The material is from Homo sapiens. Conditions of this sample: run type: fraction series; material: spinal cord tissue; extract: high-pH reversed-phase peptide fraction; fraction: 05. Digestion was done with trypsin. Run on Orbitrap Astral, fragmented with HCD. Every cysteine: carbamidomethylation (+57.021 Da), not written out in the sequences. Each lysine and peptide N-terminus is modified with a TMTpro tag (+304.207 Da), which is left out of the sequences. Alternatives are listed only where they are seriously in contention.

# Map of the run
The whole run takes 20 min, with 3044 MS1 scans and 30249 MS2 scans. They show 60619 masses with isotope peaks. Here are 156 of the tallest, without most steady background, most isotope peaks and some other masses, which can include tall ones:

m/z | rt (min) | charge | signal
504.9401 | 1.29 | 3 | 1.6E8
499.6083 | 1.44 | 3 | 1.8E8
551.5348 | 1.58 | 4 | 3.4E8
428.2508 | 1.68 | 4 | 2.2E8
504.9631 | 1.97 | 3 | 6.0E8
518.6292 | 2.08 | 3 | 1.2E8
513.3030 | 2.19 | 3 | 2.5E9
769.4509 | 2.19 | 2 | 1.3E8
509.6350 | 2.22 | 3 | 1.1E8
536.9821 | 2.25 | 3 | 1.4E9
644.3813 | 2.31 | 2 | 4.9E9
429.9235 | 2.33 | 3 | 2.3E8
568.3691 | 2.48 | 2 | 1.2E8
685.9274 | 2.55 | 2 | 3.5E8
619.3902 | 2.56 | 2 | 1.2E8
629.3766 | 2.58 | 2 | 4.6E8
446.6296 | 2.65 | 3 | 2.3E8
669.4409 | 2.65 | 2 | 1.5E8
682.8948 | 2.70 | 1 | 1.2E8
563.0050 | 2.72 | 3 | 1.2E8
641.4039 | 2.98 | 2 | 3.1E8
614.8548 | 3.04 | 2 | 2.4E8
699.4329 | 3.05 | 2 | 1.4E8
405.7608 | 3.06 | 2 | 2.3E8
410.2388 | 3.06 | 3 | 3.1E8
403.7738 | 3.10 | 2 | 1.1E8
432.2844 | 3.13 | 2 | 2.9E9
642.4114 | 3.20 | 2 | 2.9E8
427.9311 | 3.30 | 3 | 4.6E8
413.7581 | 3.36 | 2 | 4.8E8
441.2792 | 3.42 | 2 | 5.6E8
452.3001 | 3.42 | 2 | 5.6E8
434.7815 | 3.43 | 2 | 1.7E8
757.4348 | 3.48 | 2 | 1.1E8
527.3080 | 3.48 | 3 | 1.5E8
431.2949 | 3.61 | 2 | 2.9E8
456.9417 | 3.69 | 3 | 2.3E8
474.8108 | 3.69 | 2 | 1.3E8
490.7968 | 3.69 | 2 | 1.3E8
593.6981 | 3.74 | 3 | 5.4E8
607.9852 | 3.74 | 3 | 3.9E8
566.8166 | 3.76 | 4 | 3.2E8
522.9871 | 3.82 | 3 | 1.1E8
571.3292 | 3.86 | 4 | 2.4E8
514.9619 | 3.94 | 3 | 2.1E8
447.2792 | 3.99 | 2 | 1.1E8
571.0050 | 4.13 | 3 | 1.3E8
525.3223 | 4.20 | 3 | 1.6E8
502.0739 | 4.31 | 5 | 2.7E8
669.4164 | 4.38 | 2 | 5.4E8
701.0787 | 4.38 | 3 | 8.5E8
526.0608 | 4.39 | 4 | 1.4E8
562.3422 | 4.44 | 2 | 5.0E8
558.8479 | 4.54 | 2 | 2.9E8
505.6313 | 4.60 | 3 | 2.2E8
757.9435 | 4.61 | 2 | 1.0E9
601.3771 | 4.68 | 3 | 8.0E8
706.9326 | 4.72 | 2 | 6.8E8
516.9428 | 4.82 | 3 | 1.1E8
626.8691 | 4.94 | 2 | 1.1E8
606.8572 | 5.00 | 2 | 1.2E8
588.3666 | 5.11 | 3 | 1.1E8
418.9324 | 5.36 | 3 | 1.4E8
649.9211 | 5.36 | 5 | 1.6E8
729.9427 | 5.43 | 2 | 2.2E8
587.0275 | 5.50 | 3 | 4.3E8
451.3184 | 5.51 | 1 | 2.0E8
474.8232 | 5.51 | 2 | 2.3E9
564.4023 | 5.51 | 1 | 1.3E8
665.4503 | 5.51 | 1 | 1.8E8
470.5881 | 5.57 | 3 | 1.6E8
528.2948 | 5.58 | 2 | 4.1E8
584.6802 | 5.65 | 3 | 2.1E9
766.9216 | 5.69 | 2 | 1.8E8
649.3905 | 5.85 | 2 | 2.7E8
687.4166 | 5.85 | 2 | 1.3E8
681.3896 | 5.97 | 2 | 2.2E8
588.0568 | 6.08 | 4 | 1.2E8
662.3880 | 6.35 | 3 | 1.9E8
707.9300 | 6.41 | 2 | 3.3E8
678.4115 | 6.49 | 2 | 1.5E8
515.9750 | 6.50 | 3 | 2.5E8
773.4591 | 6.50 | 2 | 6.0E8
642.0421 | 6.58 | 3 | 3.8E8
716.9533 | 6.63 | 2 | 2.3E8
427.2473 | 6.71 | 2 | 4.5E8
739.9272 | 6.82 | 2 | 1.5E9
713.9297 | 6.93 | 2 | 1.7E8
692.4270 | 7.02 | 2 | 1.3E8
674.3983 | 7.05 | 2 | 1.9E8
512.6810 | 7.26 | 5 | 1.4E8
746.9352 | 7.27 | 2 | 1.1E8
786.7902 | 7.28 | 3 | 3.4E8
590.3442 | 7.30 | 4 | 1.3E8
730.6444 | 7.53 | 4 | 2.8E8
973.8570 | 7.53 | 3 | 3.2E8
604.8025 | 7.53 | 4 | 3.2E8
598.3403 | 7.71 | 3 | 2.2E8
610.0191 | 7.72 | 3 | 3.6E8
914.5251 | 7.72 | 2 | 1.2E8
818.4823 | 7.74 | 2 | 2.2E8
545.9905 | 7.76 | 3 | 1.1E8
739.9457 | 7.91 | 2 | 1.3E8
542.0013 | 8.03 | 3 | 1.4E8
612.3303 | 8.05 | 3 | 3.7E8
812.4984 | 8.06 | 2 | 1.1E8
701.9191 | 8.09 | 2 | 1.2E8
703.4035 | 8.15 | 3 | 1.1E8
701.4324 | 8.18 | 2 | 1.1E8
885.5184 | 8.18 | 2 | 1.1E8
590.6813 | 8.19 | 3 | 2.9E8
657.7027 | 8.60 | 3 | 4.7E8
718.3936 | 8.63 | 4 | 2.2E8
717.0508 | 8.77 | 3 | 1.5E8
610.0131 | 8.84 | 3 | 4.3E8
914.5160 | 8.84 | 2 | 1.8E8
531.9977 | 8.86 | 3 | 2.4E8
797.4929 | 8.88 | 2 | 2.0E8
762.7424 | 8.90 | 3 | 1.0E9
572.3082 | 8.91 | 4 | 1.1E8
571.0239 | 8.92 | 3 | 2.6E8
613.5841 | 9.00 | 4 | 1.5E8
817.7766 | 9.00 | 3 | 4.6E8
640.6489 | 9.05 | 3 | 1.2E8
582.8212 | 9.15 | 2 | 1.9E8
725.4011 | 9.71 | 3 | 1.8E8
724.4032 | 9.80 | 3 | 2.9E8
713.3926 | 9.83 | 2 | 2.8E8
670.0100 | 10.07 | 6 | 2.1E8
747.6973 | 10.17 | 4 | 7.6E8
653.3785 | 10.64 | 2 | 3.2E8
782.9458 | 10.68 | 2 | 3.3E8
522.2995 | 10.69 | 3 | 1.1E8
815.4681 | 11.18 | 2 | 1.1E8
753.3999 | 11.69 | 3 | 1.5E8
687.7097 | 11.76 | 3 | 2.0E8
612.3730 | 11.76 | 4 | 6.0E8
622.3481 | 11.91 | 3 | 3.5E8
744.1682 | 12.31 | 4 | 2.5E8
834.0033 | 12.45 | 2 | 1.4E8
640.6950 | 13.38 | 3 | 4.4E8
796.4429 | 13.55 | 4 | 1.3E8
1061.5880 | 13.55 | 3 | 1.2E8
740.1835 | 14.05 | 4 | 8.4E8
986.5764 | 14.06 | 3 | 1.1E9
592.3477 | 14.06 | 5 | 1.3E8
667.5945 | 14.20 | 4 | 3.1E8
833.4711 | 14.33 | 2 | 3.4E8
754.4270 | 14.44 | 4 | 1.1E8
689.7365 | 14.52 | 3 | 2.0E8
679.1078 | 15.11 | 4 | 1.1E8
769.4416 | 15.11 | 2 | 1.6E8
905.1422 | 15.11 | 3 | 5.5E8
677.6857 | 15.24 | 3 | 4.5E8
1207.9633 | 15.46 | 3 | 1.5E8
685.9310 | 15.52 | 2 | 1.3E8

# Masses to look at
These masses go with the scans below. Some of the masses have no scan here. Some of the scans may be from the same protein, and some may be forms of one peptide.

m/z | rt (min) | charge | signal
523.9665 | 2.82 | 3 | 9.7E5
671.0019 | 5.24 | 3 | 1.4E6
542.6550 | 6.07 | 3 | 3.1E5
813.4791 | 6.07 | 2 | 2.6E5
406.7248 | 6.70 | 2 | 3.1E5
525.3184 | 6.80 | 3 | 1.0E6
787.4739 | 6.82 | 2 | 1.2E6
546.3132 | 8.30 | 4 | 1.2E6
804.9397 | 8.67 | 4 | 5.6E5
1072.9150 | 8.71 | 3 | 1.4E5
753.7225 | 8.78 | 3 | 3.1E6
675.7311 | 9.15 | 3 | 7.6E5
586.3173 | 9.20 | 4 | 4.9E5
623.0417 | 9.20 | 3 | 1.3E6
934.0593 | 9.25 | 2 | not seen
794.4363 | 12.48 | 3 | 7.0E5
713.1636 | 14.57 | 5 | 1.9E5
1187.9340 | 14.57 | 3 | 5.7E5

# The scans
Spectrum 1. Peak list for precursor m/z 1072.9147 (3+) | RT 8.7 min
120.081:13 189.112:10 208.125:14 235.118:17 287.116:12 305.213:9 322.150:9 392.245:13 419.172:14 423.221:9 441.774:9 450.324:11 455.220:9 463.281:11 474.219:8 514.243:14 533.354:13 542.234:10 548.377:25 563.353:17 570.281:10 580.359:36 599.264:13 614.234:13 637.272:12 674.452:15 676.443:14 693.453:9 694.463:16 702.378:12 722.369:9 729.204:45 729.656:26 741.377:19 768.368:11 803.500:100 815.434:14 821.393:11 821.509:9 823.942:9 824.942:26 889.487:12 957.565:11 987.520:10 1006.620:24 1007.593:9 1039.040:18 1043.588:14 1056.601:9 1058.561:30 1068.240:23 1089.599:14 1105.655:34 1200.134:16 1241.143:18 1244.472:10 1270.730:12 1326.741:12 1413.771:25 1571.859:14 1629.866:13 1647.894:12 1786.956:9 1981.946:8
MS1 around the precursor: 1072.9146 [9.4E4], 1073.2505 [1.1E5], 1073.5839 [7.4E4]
Putative peptide: SAVLQPGCPSVGIPHSGYVNAQLEK
Chance of being right: 0.90
Source protein: Vacuolar protein sorting-associated protein 18 homolog (VPS18, Q9P253)
Interpreted peaks: 305.213 (cleaved tag), 322.150 (internal-PHS), 392.245 (b1), 463.281 (b2), 542.234 (internal-PHSGY), 580.359 (y2), 693.453 (y3), 803.500 (b5), 815.434 (y12-17^2), 821.509 (y4), 823.942 (y12^2), 957.565 (b7), 1105.655 (y7), 1629.866 (y12-17), 1786.956 (b15-18)

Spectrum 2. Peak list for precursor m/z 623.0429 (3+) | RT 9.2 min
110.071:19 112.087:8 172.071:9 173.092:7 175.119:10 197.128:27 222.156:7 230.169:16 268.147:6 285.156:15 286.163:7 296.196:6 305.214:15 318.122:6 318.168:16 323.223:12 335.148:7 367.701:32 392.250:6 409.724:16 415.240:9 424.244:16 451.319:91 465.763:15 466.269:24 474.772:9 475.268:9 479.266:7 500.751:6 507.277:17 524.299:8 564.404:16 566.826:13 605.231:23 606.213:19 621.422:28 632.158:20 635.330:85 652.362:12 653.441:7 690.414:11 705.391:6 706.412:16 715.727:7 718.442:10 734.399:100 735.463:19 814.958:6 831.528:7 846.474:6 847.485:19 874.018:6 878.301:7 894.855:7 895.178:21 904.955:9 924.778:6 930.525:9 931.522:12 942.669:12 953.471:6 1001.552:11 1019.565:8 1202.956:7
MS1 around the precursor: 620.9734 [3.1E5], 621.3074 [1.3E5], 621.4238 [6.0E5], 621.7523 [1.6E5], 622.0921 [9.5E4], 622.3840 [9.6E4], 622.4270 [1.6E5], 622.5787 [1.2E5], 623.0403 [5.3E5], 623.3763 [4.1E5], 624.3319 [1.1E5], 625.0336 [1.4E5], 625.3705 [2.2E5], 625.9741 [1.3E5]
Putative peptide: SDQVITAINGIK
Chance of being right: 0.99
Source protein: Polyribonucleotide nucleotidyltransferase 1, mitochondrial (PNPT1, Q8TCS8)
Interpreted peaks: 172.071 (internal-NG), 173.092 (internal-TA), 285.156 (internal-ING), 305.214 (cleaved tag), 392.250 (b1), 451.319 (y1), 507.277 (b2), 564.404 (y2), 621.422 (y3), 635.330 (b3), 718.442 (y4-17), 734.399 (b4), 735.463 (y4), 831.528 (y5-17), 847.485 (b5), 930.525 (b6-18), 1001.552 (b7-18), 1019.565 (b7)

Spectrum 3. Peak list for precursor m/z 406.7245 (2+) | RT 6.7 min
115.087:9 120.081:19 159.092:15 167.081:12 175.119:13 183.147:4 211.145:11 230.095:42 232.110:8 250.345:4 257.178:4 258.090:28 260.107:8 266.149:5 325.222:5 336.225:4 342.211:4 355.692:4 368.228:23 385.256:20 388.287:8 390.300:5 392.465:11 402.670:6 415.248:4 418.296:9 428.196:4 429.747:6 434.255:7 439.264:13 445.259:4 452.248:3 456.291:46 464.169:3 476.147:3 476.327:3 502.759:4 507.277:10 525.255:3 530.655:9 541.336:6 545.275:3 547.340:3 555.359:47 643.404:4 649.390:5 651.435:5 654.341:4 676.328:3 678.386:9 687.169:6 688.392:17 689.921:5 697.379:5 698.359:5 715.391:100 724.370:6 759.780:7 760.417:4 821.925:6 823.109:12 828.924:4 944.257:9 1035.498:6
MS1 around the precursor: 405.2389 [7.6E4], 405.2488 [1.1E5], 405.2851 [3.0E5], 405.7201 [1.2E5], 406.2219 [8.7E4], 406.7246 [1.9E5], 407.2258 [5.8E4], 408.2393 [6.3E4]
Putative peptide: no peptide assigned

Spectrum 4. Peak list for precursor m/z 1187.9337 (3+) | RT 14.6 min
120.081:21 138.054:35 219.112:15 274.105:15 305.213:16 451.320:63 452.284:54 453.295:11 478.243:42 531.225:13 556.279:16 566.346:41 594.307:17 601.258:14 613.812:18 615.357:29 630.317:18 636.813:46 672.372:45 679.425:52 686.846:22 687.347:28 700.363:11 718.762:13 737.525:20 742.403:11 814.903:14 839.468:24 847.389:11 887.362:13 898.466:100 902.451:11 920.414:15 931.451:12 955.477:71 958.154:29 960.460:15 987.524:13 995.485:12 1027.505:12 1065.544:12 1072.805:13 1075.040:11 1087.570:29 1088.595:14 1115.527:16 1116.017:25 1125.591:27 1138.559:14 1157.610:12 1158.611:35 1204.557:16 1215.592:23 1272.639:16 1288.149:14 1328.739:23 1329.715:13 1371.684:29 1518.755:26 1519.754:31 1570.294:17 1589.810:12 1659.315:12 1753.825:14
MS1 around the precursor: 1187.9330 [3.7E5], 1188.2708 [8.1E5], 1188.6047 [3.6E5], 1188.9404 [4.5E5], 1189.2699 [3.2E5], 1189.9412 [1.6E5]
Putative peptide: FYGPEGPYGVFAGRDASRGLATFCLDK picked at isotope +2
Chance of being right: 0.90
Source protein: Membrane-associated progesterone receptor component 1 (PGRMC1, O00264)
Interpreted peaks: 120.081 (immonium F), 219.112 (internal-FA), 274.105 (internal-DAS), 305.213 (cleaved tag), 451.320 (y1), 452.284 (b1), 566.346 (y2), 601.258 (internal-PEGPYG), 615.357 (b2), 672.372 (b3), 679.425 (y3), 839.468 (y4), 898.466 (b5), 955.477 (b6), 1087.570 (y6), 1158.611 (y7), 1215.592 (b8), 1272.639 (b9), 1328.739 (y9), 1371.684 (b10), 1518.755 (b11), 1519.754 (b11 13C), 1589.810 (b12)

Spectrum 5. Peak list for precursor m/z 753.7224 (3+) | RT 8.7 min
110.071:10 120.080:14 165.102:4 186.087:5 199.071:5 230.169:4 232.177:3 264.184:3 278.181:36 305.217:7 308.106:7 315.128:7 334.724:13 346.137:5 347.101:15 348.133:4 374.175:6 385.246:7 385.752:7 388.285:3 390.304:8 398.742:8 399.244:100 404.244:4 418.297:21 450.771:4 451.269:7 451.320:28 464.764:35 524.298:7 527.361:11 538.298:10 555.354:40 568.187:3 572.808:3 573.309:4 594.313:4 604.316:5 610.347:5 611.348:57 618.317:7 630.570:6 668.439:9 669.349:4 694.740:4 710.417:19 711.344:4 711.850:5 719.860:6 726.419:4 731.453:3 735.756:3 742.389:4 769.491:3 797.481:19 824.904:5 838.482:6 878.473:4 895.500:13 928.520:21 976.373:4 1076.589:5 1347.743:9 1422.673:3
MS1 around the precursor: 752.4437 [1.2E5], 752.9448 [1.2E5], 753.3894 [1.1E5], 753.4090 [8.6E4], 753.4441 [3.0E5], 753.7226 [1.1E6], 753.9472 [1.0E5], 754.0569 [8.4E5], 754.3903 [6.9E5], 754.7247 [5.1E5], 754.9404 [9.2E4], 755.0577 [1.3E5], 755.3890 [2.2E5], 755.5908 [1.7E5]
Putative peptide: LHLEMFCEGQVCK
Chance of being right: 0.99
Source protein: Retinoid-binding protein 7 (RBP7, Q96R05)
Interpreted peaks: 110.071 (immonium H), 120.080 (immonium F), 186.087 (internal-GQ), 278.181 (b2^2), 308.106 (internal-FC), 315.128 (internal-EGQ), 334.724 (b3^2), 347.101 (internal-CEG), 374.175 (internal-LEM), 390.304 (a1), 399.244 (b4^2), 418.297 (b1), 451.320 (y1), 464.764 (b5^2), 527.361 (a2), 538.298 (b6^2), 555.354 (b2), 568.187 (internal-EMFC), 611.348 (y2), 618.317 (b7^2), 668.439 (b3), 710.417 (y3), 711.344 (b9^2), 711.850 (b9^2 13C), 769.491 (a4), 797.481 (b4), 824.904 (b11^2), 838.482 (y4), 878.473 (y5-17), 895.500 (y5), 928.520 (b5)

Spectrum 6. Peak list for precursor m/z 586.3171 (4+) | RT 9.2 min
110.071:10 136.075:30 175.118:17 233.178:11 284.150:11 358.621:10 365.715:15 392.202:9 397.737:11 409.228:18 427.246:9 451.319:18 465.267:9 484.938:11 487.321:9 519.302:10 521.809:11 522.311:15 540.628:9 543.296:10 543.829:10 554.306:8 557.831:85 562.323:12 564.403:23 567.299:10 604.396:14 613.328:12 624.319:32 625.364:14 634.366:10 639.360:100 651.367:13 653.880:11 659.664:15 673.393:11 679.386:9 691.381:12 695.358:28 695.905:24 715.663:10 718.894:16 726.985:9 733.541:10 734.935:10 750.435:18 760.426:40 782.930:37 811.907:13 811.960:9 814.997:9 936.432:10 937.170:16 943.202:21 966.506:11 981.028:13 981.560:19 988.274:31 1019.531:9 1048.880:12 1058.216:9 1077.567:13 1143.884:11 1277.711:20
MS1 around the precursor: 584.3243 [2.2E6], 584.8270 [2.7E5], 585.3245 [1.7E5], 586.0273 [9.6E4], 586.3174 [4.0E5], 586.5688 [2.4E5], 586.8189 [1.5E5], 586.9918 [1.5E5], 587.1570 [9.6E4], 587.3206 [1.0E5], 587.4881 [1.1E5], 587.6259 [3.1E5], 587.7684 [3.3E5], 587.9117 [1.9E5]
Putative peptide: GRPDSLLAYLEQAGASPHR
Chance of being right: 0.99
Source protein: Vacuolar protein sorting-associated protein 18 homolog (VPS18, Q9P253)
Interpreted peaks: 110.071 (immonium H), 136.075 (immonium Y), 175.118 (y1), 284.150 (y5^2), 365.715 (b4^2), 392.202 (y3-17), 409.228 (y3), 522.311 (b7^2), 557.831 (b8^2), 567.299 (y5), 624.319 (y6), 639.360 (b9^2), 695.358 (y7), 695.905 (b10^2), 760.426 (b11^2), 1277.711 (b9)

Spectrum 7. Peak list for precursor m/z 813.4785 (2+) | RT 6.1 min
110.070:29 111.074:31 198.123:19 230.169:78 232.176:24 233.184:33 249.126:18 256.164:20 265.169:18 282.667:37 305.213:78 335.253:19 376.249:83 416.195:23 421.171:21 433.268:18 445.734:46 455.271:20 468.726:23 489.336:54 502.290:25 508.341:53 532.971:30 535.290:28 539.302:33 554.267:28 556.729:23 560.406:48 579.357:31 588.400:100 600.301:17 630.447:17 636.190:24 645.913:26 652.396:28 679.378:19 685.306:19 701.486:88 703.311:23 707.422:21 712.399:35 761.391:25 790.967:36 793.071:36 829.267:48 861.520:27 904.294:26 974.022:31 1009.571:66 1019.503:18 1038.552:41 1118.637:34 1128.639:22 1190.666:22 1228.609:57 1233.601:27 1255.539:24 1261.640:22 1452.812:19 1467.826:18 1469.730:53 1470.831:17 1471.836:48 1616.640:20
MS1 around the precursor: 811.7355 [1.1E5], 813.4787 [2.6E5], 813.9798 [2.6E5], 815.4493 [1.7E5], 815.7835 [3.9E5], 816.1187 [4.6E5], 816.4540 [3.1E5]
Putative peptide: AIVICGAEGK
Chance of being right: 0.99
Source protein: Peroxisomal bifunctional enzyme (EHHADH, Q08426)
Interpreted peaks: 305.213 (cleaved tag), 376.249 (b1), 489.336 (b2), 508.341 (y2), 560.406 (a3), 588.400 (b3), 701.486 (b4), 861.520 (b5), 1038.552 (y7), 1118.637 (b8)

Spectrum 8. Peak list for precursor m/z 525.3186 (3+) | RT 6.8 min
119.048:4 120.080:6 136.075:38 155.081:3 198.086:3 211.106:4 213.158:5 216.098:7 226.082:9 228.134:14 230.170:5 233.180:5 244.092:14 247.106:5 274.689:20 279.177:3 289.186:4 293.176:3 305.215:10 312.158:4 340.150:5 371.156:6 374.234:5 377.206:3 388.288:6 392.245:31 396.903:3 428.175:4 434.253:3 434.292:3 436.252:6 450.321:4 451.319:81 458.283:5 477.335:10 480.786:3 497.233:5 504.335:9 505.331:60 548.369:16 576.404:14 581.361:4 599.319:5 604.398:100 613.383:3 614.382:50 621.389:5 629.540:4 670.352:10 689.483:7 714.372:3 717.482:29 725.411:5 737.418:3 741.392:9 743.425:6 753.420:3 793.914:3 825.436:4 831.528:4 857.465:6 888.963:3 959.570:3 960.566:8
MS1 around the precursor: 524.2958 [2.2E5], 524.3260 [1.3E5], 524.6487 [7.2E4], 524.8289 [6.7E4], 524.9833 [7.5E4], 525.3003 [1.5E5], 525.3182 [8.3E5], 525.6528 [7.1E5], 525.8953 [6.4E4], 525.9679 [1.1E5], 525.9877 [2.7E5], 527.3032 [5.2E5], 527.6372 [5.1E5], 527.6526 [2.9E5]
Putative peptide: SIVLNEYK
Chance of being right: 0.99
Source protein: Polyribonucleotide nucleotidyltransferase 1, mitochondrial (PNPT1, Q8TCS8)
Interpreted peaks: 136.075 (immonium Y), 213.158 (internal-IV), 216.098 (internal-NE-28), 226.082 (internal-NE-18), 228.134 (internal-LN), 244.092 (internal-NE), 305.215 (cleaved tag), 392.245 (b1), 434.292 (y1-17), 451.319 (y1), 477.335 (a2), 505.331 (b2), 576.404 (a3), 604.398 (b3), 614.382 (y2), 689.483 (a4), 717.482 (b4), 725.411 (y3-18), 743.425 (y3), 831.528 (b5), 857.465 (y4), 960.566 (b6)

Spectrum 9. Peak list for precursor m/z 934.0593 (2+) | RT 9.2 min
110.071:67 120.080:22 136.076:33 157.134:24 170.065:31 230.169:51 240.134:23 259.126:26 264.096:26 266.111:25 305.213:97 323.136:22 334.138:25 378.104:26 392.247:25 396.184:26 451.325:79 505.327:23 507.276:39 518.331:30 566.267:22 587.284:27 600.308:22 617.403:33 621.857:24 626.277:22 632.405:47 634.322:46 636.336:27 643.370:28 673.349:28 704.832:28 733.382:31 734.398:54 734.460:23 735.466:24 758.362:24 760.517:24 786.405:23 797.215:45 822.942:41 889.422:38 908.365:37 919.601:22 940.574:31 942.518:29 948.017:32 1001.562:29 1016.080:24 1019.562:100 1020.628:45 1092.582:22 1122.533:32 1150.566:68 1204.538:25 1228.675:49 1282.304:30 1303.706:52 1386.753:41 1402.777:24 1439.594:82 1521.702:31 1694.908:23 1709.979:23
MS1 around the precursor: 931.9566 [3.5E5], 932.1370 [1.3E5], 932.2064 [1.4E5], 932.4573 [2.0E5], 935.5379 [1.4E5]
The same neutral mass as scan 2, at another charge and at about the same time. Recurring here: that scan's b1, b2, b4, b7, y1 and y4.
Putative peptide: SDQVITAINGIK
Chance of being right: 0.99
Source protein: Polyribonucleotide nucleotidyltransferase 1, mitochondrial (PNPT1, Q8TCS8)
Interpreted peaks: 305.213 (cleaved tag), 392.247 (b1), 451.325 (y1), 507.276 (b2), 734.398 (b4), 735.466 (y4), 919.601 (y6), 1001.562 (b7-18), 1019.562 (b7), 1020.628 (y7), 1228.675 (b9-18), 1303.706 (b10)

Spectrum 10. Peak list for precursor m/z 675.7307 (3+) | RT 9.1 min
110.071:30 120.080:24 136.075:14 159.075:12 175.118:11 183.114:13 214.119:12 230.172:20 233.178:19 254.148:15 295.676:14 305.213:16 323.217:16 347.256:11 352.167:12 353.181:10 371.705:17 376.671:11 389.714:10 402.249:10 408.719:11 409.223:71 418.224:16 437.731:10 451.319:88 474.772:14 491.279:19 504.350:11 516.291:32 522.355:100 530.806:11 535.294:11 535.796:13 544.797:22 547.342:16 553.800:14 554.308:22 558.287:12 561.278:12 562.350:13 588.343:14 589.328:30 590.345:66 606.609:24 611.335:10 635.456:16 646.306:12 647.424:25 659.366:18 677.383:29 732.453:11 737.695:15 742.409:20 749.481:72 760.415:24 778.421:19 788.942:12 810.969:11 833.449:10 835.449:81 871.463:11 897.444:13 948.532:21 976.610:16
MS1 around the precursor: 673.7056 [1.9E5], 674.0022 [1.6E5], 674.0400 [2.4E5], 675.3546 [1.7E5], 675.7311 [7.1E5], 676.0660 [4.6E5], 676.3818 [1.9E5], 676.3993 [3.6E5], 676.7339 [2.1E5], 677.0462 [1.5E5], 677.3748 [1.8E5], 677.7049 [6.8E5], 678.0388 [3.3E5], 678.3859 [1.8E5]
Putative peptide: DAVSTGLTGAVNLAK
Chance of being right: 0.99
Source protein: Perilipin-4 (PLIN4, Q96Q06)
Interpreted peaks: 159.075 (internal-TG), 214.119 (internal-VN), 305.213 (cleaved tag), 451.319 (y1), 491.279 (b2), 504.350 (y2-18), 522.355 (y2), 562.350 (a3), 590.345 (b3), 659.366 (b4-18), 677.383 (b4), 732.453 (y4-17), 749.481 (y4), 760.415 (b5-18), 778.421 (b5), 835.449 (b6), 948.532 (b7), 976.610 (y7)

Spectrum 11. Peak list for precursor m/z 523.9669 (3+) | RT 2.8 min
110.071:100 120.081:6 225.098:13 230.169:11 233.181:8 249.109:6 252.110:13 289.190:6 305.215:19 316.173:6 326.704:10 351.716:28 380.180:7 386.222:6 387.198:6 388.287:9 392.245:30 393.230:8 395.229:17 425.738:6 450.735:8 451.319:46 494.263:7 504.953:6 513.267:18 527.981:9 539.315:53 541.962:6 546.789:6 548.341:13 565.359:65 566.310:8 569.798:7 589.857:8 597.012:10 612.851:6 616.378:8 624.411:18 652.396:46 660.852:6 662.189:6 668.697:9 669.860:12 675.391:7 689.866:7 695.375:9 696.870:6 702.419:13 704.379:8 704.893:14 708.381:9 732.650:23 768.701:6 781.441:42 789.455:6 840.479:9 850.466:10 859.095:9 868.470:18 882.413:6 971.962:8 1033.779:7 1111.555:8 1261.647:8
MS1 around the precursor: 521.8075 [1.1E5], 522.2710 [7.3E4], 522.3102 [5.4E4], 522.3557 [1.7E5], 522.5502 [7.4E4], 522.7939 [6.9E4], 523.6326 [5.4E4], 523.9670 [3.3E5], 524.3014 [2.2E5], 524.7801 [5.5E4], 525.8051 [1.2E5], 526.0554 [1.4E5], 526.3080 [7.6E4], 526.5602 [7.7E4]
Putative peptide: SFLESHNK
Chance of being right: 0.99
Source protein: Astrocytic phosphoprotein PEA-15 (PEA15, Q15121)
Interpreted peaks: 110.071 (immonium H), 120.081 (immonium F), 225.098 (internal-SH), 252.110 (internal-HN), 305.215 (cleaved tag), 351.716 (y3^2), 386.222 (y4-18^2), 392.245 (b1), 395.229 (y4^2), 451.319 (y1), 494.263 (b6-18^2), 539.315 (b2), 548.341 (y2-17), 565.359 (y2), 624.411 (a3), 652.396 (b3), 702.419 (y3), 781.441 (b4), 789.455 (y4), 840.479 (a5), 850.466 (b5-18), 868.470 (b5)

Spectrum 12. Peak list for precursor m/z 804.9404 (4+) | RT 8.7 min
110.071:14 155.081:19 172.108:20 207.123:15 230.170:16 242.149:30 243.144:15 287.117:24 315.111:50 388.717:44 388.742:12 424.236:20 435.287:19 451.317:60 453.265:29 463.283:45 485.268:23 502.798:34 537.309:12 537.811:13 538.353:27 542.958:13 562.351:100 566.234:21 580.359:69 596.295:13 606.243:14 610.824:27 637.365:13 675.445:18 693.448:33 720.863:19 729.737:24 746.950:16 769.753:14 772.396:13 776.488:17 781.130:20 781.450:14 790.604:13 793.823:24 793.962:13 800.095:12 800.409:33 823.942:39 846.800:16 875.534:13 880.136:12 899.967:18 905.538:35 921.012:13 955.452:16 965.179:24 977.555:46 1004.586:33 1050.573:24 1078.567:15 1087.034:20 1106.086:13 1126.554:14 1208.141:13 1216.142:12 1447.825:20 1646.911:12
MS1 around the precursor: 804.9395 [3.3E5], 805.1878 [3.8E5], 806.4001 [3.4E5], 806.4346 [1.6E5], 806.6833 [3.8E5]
The same neutral mass as scan 1, in a different charge state and at about the same time. The peaks in common include scan 1's b2, y2, y3 and y12^2.
Putative peptide: SAVLQPGCPSVGIPHSGYVNAQLEK
Chance of being right: 0.90
Source protein: Vacuolar protein sorting-associated protein 18 homolog (VPS18, Q9P253)
Interpreted peaks: 110.071 (immonium H), 315.111 (internal-PGC), 435.287 (a2), 451.317 (y1), 463.283 (b2), 562.351 (b3), 580.359 (y2), 675.445 (b4), 693.448 (y3), 823.942 (y12^2), 1050.573 (y17^2), 1106.086 (b19^2), 1646.911 (y12)

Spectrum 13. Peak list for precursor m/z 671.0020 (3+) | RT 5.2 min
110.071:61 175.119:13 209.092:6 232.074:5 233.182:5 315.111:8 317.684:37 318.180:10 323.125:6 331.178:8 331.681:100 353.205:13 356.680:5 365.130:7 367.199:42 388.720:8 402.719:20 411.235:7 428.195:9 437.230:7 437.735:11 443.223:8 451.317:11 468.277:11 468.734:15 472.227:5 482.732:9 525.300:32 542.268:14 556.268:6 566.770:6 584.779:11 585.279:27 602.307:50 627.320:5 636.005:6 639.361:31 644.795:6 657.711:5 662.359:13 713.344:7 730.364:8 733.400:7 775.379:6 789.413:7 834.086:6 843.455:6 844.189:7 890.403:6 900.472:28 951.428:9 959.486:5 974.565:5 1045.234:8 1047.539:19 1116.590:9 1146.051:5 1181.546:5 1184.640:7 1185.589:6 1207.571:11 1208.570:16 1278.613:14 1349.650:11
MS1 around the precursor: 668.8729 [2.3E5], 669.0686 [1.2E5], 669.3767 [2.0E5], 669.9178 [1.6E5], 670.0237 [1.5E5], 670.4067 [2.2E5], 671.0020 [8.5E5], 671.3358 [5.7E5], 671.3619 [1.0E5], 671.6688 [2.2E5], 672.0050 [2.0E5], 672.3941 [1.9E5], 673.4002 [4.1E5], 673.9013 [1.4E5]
Putative peptide: YGHAACFGLQPGCLR
Chance of being right: 0.99
Source protein: Thimet oligopeptidase (THOP1, P52888)
Interpreted peaks: 110.071 (immonium H), 175.119 (y1), 232.074 (internal-AC), 315.111 (internal-PGC), 318.180 (internal-FGL), 331.681 (b3^2), 367.199 (b4^2), 402.719 (b5^2), 428.195 (internal-PGCL), 468.277 (b1), 482.732 (b6^2), 525.300 (b2), 556.268 (b7^2), 584.779 (b8^2), 585.279 (y5-17), 602.307 (y5), 662.359 (b3), 713.344 (y6-17), 730.364 (y6), 733.400 (b4), 843.455 (y7), 900.472 (y8), 1047.539 (y9), 1207.571 (y10), 1208.570 (y10 13C), 1278.613 (y11), 1349.650 (y12)

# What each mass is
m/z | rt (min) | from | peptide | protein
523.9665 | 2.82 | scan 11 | SFLESHNK | PEA15
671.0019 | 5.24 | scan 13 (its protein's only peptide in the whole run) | YGHAACFGLQPGCLR | THOP1 (rests on one peptide)
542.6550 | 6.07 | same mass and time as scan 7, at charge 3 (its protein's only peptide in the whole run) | AIVICGAEGK | EHHADH (rests on one peptide)
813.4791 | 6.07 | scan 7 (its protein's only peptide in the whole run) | AIVICGAEGK | EHHADH (rests on one peptide)
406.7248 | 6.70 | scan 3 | unknown | -
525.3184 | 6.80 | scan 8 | SIVLNEYK | PNPT1
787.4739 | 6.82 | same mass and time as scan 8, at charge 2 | SIVLNEYK | PNPT1
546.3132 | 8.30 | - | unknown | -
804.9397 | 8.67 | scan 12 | SAVLQPGCPSVGIPHSGYVNAQLEK | VPS18
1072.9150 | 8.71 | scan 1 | SAVLQPGCPSVGIPHSGYVNAQLEK | VPS18
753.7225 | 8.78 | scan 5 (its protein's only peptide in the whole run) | LHLEMFCEGQVCK | RBP7 (rests on one peptide)
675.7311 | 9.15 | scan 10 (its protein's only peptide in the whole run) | DAVSTGLTGAVNLAK | PLIN4 (rests on one peptide)
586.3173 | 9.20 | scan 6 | GRPDSLLAYLEQAGASPHR | VPS18
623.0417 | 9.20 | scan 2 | SDQVITAINGIK | PNPT1
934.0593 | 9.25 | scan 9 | SDQVITAINGIK | PNPT1
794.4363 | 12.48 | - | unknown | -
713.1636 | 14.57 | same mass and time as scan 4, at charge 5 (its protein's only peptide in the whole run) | FYGPEGPYGVFAGRDASRGLATFCLDK picked at isotope +2 | PGRMC1 (rests on one peptide)
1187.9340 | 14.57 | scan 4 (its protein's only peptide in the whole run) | FYGPEGPYGVFAGRDASRGLATFCLDK picked at isotope +2 | PGRMC1 (rests on one peptide)

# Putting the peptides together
- Scans 1, 6 and 12: 2 peptides of Vacuolar protein sorting-associated protein 18 homolog (VPS18, Q9P253). These scans cover residues 15-39 and 674-692 of its 973 residues.
- Scans 2, 8 and 9: 2 peptides of Polyribonucleotide nucleotidyltransferase 1, mitochondrial (PNPT1, Q8TCS8). These scans cover residues 350-357 and 408-419 of its 783 residues.